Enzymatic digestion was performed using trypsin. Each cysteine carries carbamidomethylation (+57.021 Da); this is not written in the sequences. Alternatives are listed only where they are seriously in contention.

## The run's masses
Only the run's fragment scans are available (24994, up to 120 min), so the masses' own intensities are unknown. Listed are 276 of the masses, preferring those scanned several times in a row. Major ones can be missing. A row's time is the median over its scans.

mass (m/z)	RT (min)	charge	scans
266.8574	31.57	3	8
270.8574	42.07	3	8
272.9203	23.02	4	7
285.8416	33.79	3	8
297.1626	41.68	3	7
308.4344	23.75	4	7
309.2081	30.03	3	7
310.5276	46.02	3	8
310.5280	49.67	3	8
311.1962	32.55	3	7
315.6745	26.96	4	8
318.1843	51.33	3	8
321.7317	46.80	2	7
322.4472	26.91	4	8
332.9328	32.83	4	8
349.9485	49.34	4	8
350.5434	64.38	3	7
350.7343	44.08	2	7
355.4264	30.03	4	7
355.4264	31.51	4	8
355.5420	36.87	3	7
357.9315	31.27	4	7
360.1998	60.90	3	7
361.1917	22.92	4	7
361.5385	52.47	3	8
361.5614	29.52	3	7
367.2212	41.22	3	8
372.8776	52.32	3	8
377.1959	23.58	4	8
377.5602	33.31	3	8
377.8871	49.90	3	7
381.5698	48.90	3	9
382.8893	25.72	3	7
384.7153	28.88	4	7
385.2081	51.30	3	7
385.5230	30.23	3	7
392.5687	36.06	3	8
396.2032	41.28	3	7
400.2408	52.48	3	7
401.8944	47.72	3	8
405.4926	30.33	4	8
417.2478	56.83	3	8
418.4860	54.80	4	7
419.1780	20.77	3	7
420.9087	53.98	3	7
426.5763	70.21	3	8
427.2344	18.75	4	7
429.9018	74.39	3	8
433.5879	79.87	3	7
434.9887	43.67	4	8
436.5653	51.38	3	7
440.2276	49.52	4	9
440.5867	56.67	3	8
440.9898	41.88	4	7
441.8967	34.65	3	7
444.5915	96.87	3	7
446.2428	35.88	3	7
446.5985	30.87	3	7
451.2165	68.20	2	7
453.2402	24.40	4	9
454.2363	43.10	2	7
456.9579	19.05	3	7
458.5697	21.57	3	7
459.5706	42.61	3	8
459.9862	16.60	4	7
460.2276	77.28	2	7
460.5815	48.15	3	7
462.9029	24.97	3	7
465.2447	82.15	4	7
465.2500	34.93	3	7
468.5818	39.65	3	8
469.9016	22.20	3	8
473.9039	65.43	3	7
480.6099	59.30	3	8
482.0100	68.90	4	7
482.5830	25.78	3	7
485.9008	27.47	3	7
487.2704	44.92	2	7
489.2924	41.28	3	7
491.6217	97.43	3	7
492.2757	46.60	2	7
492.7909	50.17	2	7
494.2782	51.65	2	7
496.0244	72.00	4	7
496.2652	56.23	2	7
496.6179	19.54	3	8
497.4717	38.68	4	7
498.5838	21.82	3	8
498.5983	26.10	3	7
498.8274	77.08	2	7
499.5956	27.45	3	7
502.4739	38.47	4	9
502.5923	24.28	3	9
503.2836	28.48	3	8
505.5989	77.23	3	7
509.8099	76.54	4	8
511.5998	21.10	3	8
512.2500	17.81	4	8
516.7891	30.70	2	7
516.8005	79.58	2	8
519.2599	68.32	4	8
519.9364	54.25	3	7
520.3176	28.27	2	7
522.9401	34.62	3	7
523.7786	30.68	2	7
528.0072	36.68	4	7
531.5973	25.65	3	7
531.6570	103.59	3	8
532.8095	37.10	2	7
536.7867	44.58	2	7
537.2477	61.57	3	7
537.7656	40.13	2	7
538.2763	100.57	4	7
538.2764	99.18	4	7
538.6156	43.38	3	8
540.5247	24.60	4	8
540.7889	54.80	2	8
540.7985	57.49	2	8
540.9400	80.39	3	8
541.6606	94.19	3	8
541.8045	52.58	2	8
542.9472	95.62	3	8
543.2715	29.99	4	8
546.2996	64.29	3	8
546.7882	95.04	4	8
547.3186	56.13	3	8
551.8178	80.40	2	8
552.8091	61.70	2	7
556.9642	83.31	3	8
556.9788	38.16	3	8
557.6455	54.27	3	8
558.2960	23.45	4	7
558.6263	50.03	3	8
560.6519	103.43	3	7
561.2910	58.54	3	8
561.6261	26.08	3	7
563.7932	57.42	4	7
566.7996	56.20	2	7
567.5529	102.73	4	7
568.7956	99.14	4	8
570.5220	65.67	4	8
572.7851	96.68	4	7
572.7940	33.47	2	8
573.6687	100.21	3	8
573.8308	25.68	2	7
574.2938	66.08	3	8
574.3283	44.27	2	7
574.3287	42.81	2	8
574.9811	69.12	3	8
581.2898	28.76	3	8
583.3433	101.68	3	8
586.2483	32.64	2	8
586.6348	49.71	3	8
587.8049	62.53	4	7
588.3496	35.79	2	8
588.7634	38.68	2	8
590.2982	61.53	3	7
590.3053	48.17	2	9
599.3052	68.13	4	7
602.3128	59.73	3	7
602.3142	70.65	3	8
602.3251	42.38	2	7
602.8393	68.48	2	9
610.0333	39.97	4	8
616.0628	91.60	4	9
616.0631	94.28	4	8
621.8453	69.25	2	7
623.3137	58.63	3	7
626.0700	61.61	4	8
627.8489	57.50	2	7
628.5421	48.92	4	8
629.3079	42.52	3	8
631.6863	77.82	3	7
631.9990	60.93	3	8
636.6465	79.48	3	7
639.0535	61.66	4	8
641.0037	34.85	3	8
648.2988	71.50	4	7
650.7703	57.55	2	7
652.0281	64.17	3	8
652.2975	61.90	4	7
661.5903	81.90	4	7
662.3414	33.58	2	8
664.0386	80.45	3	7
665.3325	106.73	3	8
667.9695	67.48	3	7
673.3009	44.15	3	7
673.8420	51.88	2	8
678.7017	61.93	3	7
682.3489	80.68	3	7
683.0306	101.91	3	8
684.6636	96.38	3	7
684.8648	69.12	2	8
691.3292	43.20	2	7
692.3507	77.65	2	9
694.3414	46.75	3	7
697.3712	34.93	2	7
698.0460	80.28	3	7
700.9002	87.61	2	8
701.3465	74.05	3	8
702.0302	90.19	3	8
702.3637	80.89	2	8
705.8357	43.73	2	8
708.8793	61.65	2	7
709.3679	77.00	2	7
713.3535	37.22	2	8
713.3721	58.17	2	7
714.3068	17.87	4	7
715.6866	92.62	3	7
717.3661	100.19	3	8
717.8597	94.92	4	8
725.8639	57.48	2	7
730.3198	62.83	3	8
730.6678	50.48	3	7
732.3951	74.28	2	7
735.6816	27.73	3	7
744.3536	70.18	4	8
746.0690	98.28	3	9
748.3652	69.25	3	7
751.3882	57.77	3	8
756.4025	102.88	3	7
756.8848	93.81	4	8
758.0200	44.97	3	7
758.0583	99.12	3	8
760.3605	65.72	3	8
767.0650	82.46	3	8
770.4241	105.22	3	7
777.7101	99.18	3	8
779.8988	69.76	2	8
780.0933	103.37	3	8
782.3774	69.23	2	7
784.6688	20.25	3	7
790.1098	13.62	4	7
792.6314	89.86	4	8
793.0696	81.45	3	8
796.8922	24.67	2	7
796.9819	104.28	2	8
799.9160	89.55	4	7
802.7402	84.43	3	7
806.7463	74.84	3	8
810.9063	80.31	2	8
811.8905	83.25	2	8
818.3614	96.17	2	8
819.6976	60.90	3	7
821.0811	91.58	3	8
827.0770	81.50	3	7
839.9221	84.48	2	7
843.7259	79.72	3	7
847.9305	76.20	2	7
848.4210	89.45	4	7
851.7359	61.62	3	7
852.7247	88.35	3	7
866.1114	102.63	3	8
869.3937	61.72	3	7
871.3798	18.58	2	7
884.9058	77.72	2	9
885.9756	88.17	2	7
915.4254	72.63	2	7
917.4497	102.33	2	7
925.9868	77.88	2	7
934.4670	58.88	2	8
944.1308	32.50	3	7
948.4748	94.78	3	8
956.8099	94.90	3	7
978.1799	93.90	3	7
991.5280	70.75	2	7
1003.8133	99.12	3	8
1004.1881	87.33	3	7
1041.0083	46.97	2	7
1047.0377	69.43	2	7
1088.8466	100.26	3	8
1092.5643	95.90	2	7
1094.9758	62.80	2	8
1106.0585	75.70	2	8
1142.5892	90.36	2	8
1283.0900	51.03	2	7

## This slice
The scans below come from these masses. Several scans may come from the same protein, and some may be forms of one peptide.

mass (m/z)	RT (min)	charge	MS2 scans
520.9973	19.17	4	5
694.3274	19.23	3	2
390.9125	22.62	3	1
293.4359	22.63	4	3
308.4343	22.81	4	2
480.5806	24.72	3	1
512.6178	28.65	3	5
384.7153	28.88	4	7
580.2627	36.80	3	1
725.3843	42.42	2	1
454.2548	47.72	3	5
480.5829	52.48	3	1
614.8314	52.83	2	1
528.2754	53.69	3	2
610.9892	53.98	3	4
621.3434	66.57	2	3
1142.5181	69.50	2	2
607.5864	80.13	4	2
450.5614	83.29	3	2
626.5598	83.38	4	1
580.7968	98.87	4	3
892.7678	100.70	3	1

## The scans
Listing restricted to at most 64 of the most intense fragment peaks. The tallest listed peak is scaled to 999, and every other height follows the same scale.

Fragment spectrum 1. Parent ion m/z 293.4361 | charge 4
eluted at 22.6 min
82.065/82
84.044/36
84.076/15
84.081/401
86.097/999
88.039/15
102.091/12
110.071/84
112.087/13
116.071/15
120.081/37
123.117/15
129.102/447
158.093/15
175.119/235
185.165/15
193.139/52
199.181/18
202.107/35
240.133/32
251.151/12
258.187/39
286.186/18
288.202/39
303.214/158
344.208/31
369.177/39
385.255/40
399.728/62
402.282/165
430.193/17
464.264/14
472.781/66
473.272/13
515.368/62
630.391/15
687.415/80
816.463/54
Identified fragments:
86.097	L/I immonium
84.081	K-17 immonium
175.119	y1
402.282	y3
303.214	y2
687.415	y6
472.781	y8^2
399.728	y7-18^2
515.368	y4
816.463	y7
385.255	y3-17
258.187	y4^2
84.044	E-18 immonium
344.208	y6^2
199.181	a2
286.186	y2-17
430.193	internal KEGD
88.039	D immonium
630.391	y5
158.093	y1-17
464.264	y8-17^2
112.087	R-17 immonium
Likeliest peptide: LIKEGDIVKR
ID confidence: 0.99
Alternative assignments: none close

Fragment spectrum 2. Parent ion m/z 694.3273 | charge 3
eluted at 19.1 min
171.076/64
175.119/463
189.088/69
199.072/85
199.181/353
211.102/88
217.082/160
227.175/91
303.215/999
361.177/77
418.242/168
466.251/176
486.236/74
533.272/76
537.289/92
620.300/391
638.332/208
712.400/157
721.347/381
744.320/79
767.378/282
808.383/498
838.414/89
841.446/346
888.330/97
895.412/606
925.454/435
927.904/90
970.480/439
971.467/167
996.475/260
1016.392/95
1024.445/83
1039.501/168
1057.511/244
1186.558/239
Identified fragments:
303.215	y2
895.412	y8
808.383	y7
175.119	y1
970.480	b8
620.300	y5
721.347	y6
199.181	a2
841.446	b7
1057.511	b9
1186.558	b10
418.242	y3
1039.501	b9-18
217.082	internal ES
712.400	b6
227.175	b2
927.904	y16^2
199.072	internal ES-18
1024.445	y9
361.177	y6^2
533.272	y4
189.088	internal ST
171.076	internal ST-18
Likeliest peptide: LLAREEEESESSTSDDKR
ID confidence: 0.99
Alternative assignments: none close

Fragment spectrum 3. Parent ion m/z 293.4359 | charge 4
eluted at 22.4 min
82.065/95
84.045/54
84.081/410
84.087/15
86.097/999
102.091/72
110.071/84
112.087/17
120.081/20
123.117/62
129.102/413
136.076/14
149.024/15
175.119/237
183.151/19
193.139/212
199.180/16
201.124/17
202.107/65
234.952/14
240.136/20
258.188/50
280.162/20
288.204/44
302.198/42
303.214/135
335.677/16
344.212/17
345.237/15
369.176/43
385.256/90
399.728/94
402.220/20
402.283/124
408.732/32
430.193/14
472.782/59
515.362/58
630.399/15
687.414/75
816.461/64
The same precursor as scan 1 and at about the same time. Shared peaks include scan 1's y3, y4, y4^2, y5, y6, y6^2, y7 and y8^2.
Identified fragments:
86.097	L/I immonium
84.081	K-17 immonium
175.119	y1
303.214	y2
402.283	y3
399.728	y7-18^2
385.256	y3-17
687.414	y6
816.461	y7
472.782	y8^2
515.362	y4
84.045	E-18 immonium
258.188	y4^2
408.732	y7^2
112.087	R-17 immonium
344.212	y6^2
199.180	a2
630.399	y5
430.193	internal KEGD
Likeliest peptide: LIKEGDIVKR
ID confidence: 0.99
Alternative assignments: none close

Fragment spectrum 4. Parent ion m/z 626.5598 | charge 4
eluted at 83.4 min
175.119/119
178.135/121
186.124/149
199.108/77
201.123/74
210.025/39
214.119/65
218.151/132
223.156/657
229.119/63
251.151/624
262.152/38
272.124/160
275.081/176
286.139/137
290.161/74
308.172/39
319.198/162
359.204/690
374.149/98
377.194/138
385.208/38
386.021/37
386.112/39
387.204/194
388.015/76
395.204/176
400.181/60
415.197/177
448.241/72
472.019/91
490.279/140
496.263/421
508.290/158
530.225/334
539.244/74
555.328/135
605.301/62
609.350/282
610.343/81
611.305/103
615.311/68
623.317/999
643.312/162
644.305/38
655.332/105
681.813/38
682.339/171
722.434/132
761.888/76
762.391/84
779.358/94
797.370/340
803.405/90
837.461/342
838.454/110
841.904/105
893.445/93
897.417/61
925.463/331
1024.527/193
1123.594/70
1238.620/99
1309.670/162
Identified fragments:
623.317	b6
223.156	a2
251.151	b2
797.370	y7
925.463	y8
1024.527	y9
395.204	b4
275.081	internal CN
682.339	y6
319.198	y3
1309.670	y12
508.290	b5
186.124	internal NV-28
490.279	b5-18
377.194	b4-18
286.139	internal VAD
218.151	y2
655.332	y12^2
841.904	y15^2
611.305	y5
1238.620	y11
374.149	internal CNV
779.358	y7-18
803.405	b8-18
762.391	y14^2 iso1
199.108	internal PT
761.888	y14^2
201.123	y2-17
290.161	b3-18
539.244	b10-18^2
448.241	y4
1123.594	y10
214.119	internal NV
229.119	internal ID
605.301	b6-18
400.181	internal NVAD
308.172	b3
385.208	internal VADV
681.813	b13-18^2
Likeliest peptide: HIGSIDPTCNVADVVKDAYETAK
ID confidence: 0.99
Alternative assignments: none close

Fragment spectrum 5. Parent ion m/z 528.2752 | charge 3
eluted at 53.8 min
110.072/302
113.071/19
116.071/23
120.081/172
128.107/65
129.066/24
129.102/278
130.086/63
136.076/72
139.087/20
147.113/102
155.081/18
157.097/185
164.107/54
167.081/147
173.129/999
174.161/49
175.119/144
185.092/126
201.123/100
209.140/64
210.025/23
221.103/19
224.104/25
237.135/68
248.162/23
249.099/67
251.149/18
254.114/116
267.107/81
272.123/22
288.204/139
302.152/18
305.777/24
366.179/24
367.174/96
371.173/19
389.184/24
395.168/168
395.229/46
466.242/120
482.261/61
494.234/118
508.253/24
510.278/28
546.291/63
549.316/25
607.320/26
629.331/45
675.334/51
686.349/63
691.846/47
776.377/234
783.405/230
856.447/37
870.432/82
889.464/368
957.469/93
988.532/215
Identified fragments:
173.129	a2
889.464	y7
110.072	H immonium
776.377	y6
988.532	y8
395.168	internal GAEH
175.119	y1
288.204	y2
201.123	b2
267.107	internal EH
237.135	internal HV
249.099	internal EH-18
209.140	internal HV-28
546.291	y4
675.334	y5
691.846	y12^2
366.179	internal EHV
129.066	internal GA
Likeliest peptide: SLGAEHVITEEELR
ID confidence: 0.99
Alternative assignments: none close

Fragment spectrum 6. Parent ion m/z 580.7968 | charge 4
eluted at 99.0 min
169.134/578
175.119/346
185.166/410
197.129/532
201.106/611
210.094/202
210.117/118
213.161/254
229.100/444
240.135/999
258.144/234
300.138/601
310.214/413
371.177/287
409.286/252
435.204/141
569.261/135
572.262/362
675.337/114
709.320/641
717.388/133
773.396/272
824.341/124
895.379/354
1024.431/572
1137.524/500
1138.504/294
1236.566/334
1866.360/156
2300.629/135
Identified fragments:
240.135	b3-18
709.320	y5
201.106	internal PM-28
300.138	internal PMA
169.134	internal PV-28
1024.431	y8
197.129	internal PV
1137.524	y9
229.100	internal PM
310.214	internal PVL
185.166	internal VL-28
572.262	y4
895.379	y7
175.119	y1
1236.566	y10
371.177	internal PMAA
773.396	y13^2
213.161	internal VL
258.144	b3
435.204	y3
569.261	y9^2
824.341	y6
675.337	y11^2
Likeliest peptide: GSLFPMAAPVLVIEADHHMER
ID confidence: 0.99
Alternative assignments: none close

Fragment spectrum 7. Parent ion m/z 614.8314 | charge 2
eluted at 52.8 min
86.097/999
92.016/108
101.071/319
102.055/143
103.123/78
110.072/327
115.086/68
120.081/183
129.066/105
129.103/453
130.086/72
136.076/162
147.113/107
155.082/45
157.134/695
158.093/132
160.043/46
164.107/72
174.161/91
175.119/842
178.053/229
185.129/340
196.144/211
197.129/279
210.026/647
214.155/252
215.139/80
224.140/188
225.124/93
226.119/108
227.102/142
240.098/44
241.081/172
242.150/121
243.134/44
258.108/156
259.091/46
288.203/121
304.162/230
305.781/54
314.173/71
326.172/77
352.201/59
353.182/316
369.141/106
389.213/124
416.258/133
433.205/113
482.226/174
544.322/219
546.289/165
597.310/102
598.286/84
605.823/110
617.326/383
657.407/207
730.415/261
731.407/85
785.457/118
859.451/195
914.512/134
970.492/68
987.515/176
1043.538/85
Identified fragments:
86.097	L/I immonium
175.119	y1
157.134	internal LA-28
617.326	y5
185.129	internal LA
101.071	a1
353.182	b3-17
730.415	y6
214.155	a2
304.162	y2
859.451	y7
224.140	b2-18
987.515	y8
482.226	b4-17
241.081	internal EE-18
546.289	y4
258.108	internal QE
102.055	E immonium
158.093	y1-17
242.150	b2
433.205	y3
605.823	parent-18^2
225.124	b2-17
215.139	internal EL-28
314.173	internal ELA
970.492	y8-17
352.201	b3-18
259.091	internal EE
240.098	internal QE-18
243.134	internal EL
Likeliest peptide: QLQELALEER
ID confidence: 0.99
Alternative assignments: none close

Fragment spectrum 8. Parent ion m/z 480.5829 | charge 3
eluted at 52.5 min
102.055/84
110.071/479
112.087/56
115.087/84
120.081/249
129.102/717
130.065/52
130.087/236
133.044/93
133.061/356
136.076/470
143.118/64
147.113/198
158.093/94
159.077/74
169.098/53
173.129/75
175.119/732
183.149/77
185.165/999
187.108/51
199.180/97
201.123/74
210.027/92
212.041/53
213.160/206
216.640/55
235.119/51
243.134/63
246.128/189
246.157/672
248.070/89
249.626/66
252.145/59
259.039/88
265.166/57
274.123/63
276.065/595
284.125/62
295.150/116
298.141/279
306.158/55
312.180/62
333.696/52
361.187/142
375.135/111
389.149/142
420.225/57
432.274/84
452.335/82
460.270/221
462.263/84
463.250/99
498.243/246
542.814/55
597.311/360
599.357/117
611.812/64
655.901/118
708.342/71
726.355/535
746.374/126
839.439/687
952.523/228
Identified fragments:
185.165	a2
175.119	y1
839.439	y7
246.157	y2
276.065	internal DC
726.355	y6
110.071	H immonium
597.311	y5
498.243	y4
952.523	y8
213.160	b2
246.128	internal CI-28
389.149	internal DCI
361.187	y3
375.135	internal VDC
158.093	y1-17
133.044	C(cam) immonium
248.070	internal DC-28
102.055	E immonium
708.342	y6-18
249.626	y4^2
243.134	internal IE
274.123	internal CI
420.225	y7^2
112.087	R-17 immonium
Likeliest peptide: LVDCIIEVHDAR
ID confidence: 0.99
Alternative assignments: none close

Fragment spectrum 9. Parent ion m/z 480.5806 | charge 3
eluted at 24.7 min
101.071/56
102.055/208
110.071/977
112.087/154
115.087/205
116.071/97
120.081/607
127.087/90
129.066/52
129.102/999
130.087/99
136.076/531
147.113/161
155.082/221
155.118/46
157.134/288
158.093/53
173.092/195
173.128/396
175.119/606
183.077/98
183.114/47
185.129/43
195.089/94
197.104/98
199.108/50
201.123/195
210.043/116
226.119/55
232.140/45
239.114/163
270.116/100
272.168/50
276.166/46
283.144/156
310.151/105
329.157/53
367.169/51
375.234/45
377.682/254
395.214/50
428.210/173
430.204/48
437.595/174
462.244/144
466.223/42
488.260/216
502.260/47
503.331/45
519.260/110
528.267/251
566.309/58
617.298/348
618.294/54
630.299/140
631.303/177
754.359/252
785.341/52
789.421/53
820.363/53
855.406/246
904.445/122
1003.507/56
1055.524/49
Identified fragments:
110.071	H immonium
175.119	y1
617.298	y5
377.682	y6^2
754.359	y6
528.267	y9^2
855.406	y7
488.260	y4
102.055	a1
173.092	a2
428.210	y7^2
112.087	R-17 immonium
519.260	y9-18^2
183.077	b2-18
101.071	Q immonium
158.093	y1-17
1055.524	y9
Likeliest peptide: EAAISLTHENAQR
ID confidence: 0.99
Alternative assignments: none close
Looks chimeric with: FYKVDGNDKVTR, charge 3, m/z 481.26; its peaks: y2 276.166, y3 375.234, y4 503.331, y7 789.421, y8 904.445

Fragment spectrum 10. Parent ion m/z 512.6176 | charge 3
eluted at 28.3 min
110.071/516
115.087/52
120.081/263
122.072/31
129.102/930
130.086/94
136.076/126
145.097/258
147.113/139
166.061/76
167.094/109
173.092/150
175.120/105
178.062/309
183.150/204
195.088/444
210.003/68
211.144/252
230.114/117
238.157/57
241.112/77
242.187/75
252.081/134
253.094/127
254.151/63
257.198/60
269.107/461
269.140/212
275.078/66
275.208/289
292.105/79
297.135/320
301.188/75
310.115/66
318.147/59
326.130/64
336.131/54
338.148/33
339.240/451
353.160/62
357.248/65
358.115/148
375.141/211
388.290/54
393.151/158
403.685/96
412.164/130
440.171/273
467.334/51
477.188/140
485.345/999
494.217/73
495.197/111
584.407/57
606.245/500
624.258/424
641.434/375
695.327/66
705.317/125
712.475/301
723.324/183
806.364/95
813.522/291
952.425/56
Identified fragments:
485.345	y4
129.102	y1-18
110.071	H immonium
606.245	b7-18
269.107	b2
339.240	internal PLK
195.088	internal HG
624.258	b7
641.434	y6
712.475	y7
813.522	y8
275.208	y2
440.171	b5
145.097	internal TA-28
211.144	internal PL
183.150	internal PL-28
723.324	b8
173.092	internal TA
147.113	y1
705.317	b8-18
230.114	internal TAG
167.094	internal HG-28
403.685	b9-18^2
806.364	b9-18
130.086	y1-17
241.112	a2
242.187	internal LK
695.327	a8
326.130	b3
254.151	internal GVP
353.160	b8-18^2
257.198	y2-18
584.407	y5
952.425	b11
388.290	y3
467.334	y4-18
Likeliest peptide: MHGGGPSVTAGVPLKK
ID confidence: 0.99
Alternative assignments: none close

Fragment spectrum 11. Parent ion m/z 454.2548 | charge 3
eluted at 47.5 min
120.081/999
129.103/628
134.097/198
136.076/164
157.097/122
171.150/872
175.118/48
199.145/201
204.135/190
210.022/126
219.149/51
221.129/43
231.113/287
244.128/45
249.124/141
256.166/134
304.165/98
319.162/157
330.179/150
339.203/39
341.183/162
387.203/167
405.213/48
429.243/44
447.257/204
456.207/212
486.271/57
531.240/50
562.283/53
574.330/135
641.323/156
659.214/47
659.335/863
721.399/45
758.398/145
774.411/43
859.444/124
Identified fragments:
120.081	F immonium
171.150	a2
659.335	y6
129.103	y1-18
231.113	internal FT-18
456.207	internal PDKD
447.257	y4
199.145	b2
204.135	y2
341.183	internal PDK
319.162	y3
641.323	y6-18
758.398	y7
249.124	internal FT
256.166	b3
859.444	y8
157.097	internal VG
304.165	internal GVF
562.283	y5
405.213	internal GVFT
244.128	internal DK
429.243	y4-18
221.129	internal FT-28
Likeliest peptide: VVGVFTVPDKDGK
ID confidence: 0.99
Alternative assignments: none close

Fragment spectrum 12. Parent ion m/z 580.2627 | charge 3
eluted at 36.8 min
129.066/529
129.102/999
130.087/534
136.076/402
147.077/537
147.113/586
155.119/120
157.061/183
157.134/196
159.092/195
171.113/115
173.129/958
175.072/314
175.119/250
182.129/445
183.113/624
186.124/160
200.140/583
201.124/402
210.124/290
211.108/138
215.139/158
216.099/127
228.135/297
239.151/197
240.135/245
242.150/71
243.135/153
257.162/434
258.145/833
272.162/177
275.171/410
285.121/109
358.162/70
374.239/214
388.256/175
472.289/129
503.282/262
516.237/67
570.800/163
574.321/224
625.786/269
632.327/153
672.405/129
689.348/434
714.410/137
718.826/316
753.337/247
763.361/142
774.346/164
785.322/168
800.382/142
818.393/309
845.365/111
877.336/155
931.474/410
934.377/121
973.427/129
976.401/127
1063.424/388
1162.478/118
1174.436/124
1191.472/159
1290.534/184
Identified fragments:
129.102	y1-18
258.145	y2-17
147.113	y1
147.077	a2
130.087	y1-17
257.162	y2-18
275.171	y2
718.826	y11^2
175.072	b2
625.786	y10^2
503.282	y4
374.239	y3
159.092	W immonium
157.061	b2-18
774.346	y12-17^2
632.327	y5
243.135	y4-18^2
763.361	y6
976.401	b8
285.121	b3-18
358.162	b6-17^2
Likeliest peptide: SSQWSRDEMEEVQK
ID confidence: 0.99
Alternative assignments: none close
Looks chimeric with: QVLEDADLQK, charge 2, m/z 579.80; its peaks: b2 228.135, y3 388.256, y5 574.321, y6 689.348, y7 818.393, y8 931.474

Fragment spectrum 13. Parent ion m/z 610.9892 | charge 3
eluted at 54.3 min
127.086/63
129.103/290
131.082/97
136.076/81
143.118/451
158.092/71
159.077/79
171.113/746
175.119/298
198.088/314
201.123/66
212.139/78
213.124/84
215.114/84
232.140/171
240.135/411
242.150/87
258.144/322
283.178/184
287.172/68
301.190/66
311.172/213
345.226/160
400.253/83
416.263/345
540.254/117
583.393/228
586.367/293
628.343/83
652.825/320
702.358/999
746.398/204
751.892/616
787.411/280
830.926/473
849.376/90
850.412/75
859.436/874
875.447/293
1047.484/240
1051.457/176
Identified fragments:
702.358	y13^2
859.436	y17^2
171.113	b2
751.892	y14^2
830.926	y16^2
143.118	a2
240.135	b3-18
416.263	y4
258.144	b3
652.825	y12^2
175.119	y1
586.367	y6
875.447	y8
787.411	y15^2
1047.484	y10
311.172	b4-18
746.398	y7
232.140	y2
345.226	y3
131.082	internal SA-28
242.150	internal GLA
215.114	y2-17
159.077	internal SA
158.092	y1-17
201.123	internal VT
Likeliest peptide: LGSAVVTRGDECGLALGR
ID confidence: 0.99
Alternative assignments: none close

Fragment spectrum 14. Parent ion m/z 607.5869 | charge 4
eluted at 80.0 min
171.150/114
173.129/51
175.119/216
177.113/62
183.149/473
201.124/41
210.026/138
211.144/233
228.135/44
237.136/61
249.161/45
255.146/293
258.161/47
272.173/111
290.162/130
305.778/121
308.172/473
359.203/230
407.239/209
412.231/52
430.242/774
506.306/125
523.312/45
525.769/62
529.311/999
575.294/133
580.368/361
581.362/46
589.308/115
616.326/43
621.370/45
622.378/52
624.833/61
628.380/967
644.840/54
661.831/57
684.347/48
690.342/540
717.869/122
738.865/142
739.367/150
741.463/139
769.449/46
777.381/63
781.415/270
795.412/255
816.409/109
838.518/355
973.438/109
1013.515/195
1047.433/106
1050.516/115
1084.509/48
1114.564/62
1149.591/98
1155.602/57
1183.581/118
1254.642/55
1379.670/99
Identified fragments:
529.311	y5
628.380	y6
430.242	y4
690.342	b12^2
183.149	internal PL-28
308.172	b3
838.518	y8
255.146	y2-17
795.412	b14^2
211.144	internal PL
359.203	y3
175.119	y1
407.239	b4
739.367	b13^2 iso1
738.865	b13^2
741.463	y7
290.162	b3-18
506.306	b5
272.173	y2
1379.670	b12
237.136	internal HV
661.831	b11^2
412.231	y4-18
Likeliest peptide: GLHVVEIREECGPLPIVVASPR
ID confidence: 0.99
Alternative assignments: none close

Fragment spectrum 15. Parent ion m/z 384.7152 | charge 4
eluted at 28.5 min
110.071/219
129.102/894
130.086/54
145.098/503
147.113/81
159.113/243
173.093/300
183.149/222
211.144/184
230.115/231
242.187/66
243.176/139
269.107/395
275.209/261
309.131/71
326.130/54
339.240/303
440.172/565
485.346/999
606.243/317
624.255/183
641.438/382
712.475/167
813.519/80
Same neutral mass as scan 10, at another charge and at about the same time. Shared peaks include that scan's b5, b7, y1, y2, y4, y6, y7 and y8.
Identified fragments:
485.346	y4
129.102	y1-18
440.172	b5
145.098	internal TA-28
269.107	b2
641.438	y6
606.243	b7-18
339.240	internal PLK
173.093	internal TA
275.209	y2
230.115	internal TAG
183.149	internal PL-28
110.071	H immonium
211.144	internal PL
624.255	b7
712.475	y7
243.176	y4^2
147.113	y1
813.519	y8
309.131	internal HGGG
242.187	internal LK
130.086	y1-17
326.130	b3
Likeliest peptide: MHGGGPSVTAGVPLKK
ID confidence: 0.99
Alternative assignments: none close

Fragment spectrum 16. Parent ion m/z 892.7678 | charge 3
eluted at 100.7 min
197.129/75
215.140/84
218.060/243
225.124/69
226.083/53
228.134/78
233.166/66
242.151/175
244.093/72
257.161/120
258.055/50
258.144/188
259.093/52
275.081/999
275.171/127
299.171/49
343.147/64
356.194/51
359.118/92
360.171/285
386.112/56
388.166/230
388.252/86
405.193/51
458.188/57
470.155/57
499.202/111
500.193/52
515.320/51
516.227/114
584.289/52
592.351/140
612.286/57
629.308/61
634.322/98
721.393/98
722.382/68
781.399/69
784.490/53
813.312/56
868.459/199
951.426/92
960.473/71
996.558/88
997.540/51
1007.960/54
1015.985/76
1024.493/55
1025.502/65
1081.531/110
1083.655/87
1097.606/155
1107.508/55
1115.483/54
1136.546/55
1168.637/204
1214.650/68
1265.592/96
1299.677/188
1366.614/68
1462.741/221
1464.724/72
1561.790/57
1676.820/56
Identified fragments:
275.081	b3
360.171	a4
218.060	b2
388.166	b4
1462.741	y12
1168.637	y10
868.459	y7
258.144	y2-17
1299.677	y11
242.151	internal LQ
1097.606	y9
592.351	y5
275.171	y2
257.161	y2-18
516.227	b5
499.202	b5-17
721.393	y6
1265.592	b22^2
359.118	internal NED
996.558	y8
388.252	y3
228.134	internal GGL
1015.985	y17-17^2
244.093	internal NE
960.473	y16^2
781.399	y13^2
629.308	b6
1561.790	y13
612.286	b6-17
458.188	internal NEDV
1676.820	y14
1024.493	y17^2
1136.546	y19-17^2
1115.483	b10
226.083	internal NE-18
356.194	internal LQN
299.171	internal GLQ
Likeliest peptide: CGGLQLQNEDVYMATKFEGFIQK
ID confidence: 0.99
Alternative assignments: none close

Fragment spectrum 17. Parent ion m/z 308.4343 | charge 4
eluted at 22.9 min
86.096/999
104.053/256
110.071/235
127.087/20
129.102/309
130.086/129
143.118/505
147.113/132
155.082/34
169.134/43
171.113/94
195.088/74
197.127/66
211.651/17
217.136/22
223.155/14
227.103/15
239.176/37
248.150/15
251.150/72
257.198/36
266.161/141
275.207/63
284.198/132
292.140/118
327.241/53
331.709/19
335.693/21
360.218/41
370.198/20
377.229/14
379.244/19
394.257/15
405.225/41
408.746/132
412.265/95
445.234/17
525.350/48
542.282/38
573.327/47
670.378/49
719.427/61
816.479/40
Identified fragments:
86.096	L/I immonium
143.118	a2
129.102	y1-18
104.053	M immonium
110.071	H immonium
266.161	internal HK
284.198	b3
147.113	y1
408.746	y7^2
130.086	y1-17
292.140	internal PGH
412.265	y3
171.113	b2
195.088	internal GH
251.150	internal HI
275.207	y2
719.427	y6
670.378	internal PGHIHK
525.350	y4
360.218	y6^2
405.225	internal PGHI
816.479	y7
542.282	internal PGHIH
257.198	y2-18
155.082	internal PG
127.087	internal PG-28
331.709	y5^2
379.244	internal IHK
394.257	y3-18
223.155	internal HI-28
Likeliest peptide: IGIMPGHIHKK
ID confidence: 0.99
Alternative assignments: none close

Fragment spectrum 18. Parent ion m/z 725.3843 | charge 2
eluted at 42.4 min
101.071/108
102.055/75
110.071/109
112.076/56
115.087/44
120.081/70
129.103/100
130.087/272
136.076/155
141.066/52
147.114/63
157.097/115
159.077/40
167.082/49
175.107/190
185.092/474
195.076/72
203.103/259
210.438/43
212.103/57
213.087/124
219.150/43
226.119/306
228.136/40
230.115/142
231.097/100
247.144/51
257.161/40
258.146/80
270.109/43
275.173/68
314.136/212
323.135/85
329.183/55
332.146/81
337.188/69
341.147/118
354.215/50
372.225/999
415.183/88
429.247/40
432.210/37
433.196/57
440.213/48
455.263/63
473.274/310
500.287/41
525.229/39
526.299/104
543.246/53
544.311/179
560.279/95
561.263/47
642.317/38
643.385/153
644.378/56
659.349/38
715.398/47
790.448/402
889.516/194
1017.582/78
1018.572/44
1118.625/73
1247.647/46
Identified fragments:
372.225	y3
185.092	b2-18
790.448	y7
473.274	y4
226.119	internal PQ
130.087	y1-17
203.103	b2
314.136	b3-18
889.516	y8
175.107	a2
544.311	y5
643.385	y6
230.115	internal TQ
213.087	internal TE-18
101.071	Q immonium
526.299	y5-18
129.103	y1-18
231.097	internal TE
415.183	b4-18
332.146	b3
258.146	y2-17
1017.582	y9
102.055	E immonium
1118.625	y10
120.081	F immonium
275.173	y2
147.114	y1
455.263	y4-18
212.103	internal TQ-18
433.196	b4
329.183	internal TQV
543.246	b5-18
247.144	internal VF
354.215	y3-18
219.150	internal VF-28
500.287	y9-18^2
228.136	internal QV
257.161	y2-18
642.317	b6-18
Likeliest peptide: TTETQVFVATPQK
ID confidence: 0.99
Alternative assignments: none close

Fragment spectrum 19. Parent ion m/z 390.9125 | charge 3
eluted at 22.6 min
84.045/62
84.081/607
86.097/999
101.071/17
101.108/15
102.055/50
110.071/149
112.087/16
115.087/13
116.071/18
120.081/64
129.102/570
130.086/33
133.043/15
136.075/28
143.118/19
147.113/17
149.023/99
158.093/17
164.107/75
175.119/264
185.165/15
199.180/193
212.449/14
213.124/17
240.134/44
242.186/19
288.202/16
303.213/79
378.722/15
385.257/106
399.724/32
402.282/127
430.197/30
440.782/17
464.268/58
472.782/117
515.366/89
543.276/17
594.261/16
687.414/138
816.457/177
The same neutral mass as scan 1, in a different charge state and at about the same time. The peaks in common include scan 1's y1, y2, y3, y4, y6, y7 and y8^2.
Identified fragments:
86.097	L/I immonium
84.081	K-17 immonium
175.119	y1
199.180	a2
816.457	y7
687.414	y6
402.282	y3
472.782	y8^2
385.257	y3-17
515.366	y4
303.213	y2
84.045	E-18 immonium
464.268	y8-17^2
102.055	E immonium
399.724	y7-18^2
242.186	internal IK
158.093	y1-17
112.087	R-17 immonium
101.108	K immonium
Likeliest peptide: LIKEGDIVKR
ID confidence: 0.99
Alternative assignments: none close

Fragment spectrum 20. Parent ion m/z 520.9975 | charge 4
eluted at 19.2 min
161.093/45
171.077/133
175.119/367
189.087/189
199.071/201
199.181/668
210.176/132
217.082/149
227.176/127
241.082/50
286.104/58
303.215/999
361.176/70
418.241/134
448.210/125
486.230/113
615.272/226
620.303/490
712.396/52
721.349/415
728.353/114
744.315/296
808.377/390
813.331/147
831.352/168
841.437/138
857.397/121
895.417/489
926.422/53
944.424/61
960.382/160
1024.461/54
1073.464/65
Same neutral mass as scan 2, in a different charge state and at about the same time. Shared peaks include that scan's y2, y3, y5, y6, y6^2, y7, y8 and y9.
Identified fragments:
303.215	y2
199.181	a2
620.303	y5
895.417	y8
721.349	y6
808.377	y7
175.119	y1
199.071	internal ES-18
189.087	internal ST
217.082	internal ES
841.437	b7
418.241	y3
171.077	internal ST-18
227.176	b2
448.210	y8^2
486.230	internal AREE
361.176	y6^2
1024.461	y9
712.396	b6
161.093	internal ST-28
Likeliest peptide: LLAREEEESESSTSDDKR
ID confidence: 0.99
Alternative assignments: none close

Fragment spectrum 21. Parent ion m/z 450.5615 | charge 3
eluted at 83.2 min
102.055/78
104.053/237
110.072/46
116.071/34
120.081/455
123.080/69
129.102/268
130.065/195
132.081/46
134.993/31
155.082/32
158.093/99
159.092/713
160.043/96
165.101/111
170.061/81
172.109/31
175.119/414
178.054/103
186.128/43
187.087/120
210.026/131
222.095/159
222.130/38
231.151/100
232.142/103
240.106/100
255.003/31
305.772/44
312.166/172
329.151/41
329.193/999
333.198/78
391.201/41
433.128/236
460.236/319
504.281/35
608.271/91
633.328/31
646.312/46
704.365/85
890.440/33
Identified fragments:
329.193	y3
159.092	W immonium
120.081	F immonium
175.119	y1
460.236	y4
104.053	M immonium
312.166	y3-17
165.101	y3^2
232.142	y2
158.093	y1-17
704.365	b6
102.055	E immonium
646.312	y5
391.201	b3
504.281	b4
890.440	b7
155.082	internal PG
633.328	b5
Likeliest peptide: KFDIEAWMPGR
ID confidence: 0.99
Alternative assignments: none close

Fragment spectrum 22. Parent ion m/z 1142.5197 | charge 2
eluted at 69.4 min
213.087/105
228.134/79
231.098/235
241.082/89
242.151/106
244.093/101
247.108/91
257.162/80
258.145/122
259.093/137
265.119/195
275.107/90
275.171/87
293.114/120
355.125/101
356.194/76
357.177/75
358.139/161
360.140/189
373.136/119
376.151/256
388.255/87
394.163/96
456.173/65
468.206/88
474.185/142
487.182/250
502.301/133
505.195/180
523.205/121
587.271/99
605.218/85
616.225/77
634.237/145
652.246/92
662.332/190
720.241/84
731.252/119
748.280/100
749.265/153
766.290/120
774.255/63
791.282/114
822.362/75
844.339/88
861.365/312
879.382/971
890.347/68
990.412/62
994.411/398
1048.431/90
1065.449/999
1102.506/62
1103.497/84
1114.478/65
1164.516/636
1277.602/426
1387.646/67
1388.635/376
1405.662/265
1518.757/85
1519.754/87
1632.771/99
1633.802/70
Identified fragments:
1065.449	y9
879.382	b7
1164.516	y10
1277.602	y11
994.411	y8
1388.635	b12-17
861.365	b7-18
1405.662	b12
376.151	b3-18
231.098	internal TE
265.119	a2
662.332	y5
360.140	internal TEE
505.195	b4-18
749.265	b6-17
634.237	b5-18
474.185	internal TEEN
259.093	internal EE
502.301	y4
258.145	y2-17
523.205	b4
766.290	b6
293.114	b2
373.136	internal EEN
242.151	internal IQ
213.087	internal TE-18
244.093	internal EN
355.125	internal EEN-18
748.280	b6-18
1632.771	y14
394.163	b3
652.246	b5
1048.431	y9-17
275.107	b2-18
241.082	internal EE-18
388.255	y3
275.171	y2
1519.754	y13 iso1
1518.757	y13
1103.497	b9-17
257.162	y2-18
228.134	internal NI
356.194	internal NIQ
357.177	internal ENI
822.362	y6
1387.646	b12-18
1102.506	b9-18
990.412	b8-17
Likeliest peptide: EYTEENIQLVADGCCNLQK
ID confidence: 0.99
Alternative assignments: none close

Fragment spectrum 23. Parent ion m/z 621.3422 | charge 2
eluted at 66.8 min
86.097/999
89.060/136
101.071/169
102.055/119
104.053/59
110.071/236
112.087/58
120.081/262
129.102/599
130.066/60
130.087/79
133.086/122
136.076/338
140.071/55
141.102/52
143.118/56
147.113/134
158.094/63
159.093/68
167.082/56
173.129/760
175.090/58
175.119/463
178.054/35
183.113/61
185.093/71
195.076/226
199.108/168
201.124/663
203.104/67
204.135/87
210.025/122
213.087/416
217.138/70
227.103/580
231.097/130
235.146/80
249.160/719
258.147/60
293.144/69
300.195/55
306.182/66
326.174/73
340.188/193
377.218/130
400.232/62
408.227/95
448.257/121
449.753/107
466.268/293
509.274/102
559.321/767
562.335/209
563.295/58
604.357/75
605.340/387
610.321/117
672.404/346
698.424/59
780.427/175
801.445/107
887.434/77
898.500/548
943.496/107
Identified fragments:
86.097	L/I immonium
559.321	y5
898.500	y8
175.119	y1
213.087	b2-18
672.404	y6
340.188	internal LPE
231.097	b2
102.055	a1
449.753	y8^2
801.445	y7
326.174	b3-18
203.104	a2
158.094	y1-17
112.087	R-17 immonium
Likeliest peptide: ETLPELPSVTR
ID confidence: 0.99
Alternative assignments: none close

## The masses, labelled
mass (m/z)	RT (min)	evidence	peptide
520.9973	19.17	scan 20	LLAREEEESESSTSDDKR
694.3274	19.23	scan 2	LLAREEEESESSTSDDKR
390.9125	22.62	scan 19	LIKEGDIVKR
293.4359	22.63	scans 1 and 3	LIKEGDIVKR
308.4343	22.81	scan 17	IGIMPGHIHKK
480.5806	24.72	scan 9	EAAISLTHENAQR
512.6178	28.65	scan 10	MHGGGPSVTAGVPLKK
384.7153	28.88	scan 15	MHGGGPSVTAGVPLKK
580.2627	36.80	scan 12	SSQWSRDEMEEVQK
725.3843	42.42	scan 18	TTETQVFVATPQK
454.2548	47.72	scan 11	VVGVFTVPDKDGK
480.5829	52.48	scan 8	LVDCIIEVHDAR
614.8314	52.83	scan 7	QLQELALEER
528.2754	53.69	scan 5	SLGAEHVITEEELR
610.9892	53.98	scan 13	LGSAVVTRGDECGLALGR
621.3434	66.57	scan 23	ETLPELPSVTR
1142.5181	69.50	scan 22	EYTEENIQLVADGCCNLQK
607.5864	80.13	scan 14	GLHVVEIREECGPLPIVVASPR
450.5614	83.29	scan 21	KFDIEAWMPGR
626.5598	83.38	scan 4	HIGSIDPTCNVADVVKDAYETAK
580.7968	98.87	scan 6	GSLFPMAAPVLVIEADHHMER
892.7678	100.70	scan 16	CGGLQLQNEDVYMATKFEGFIQK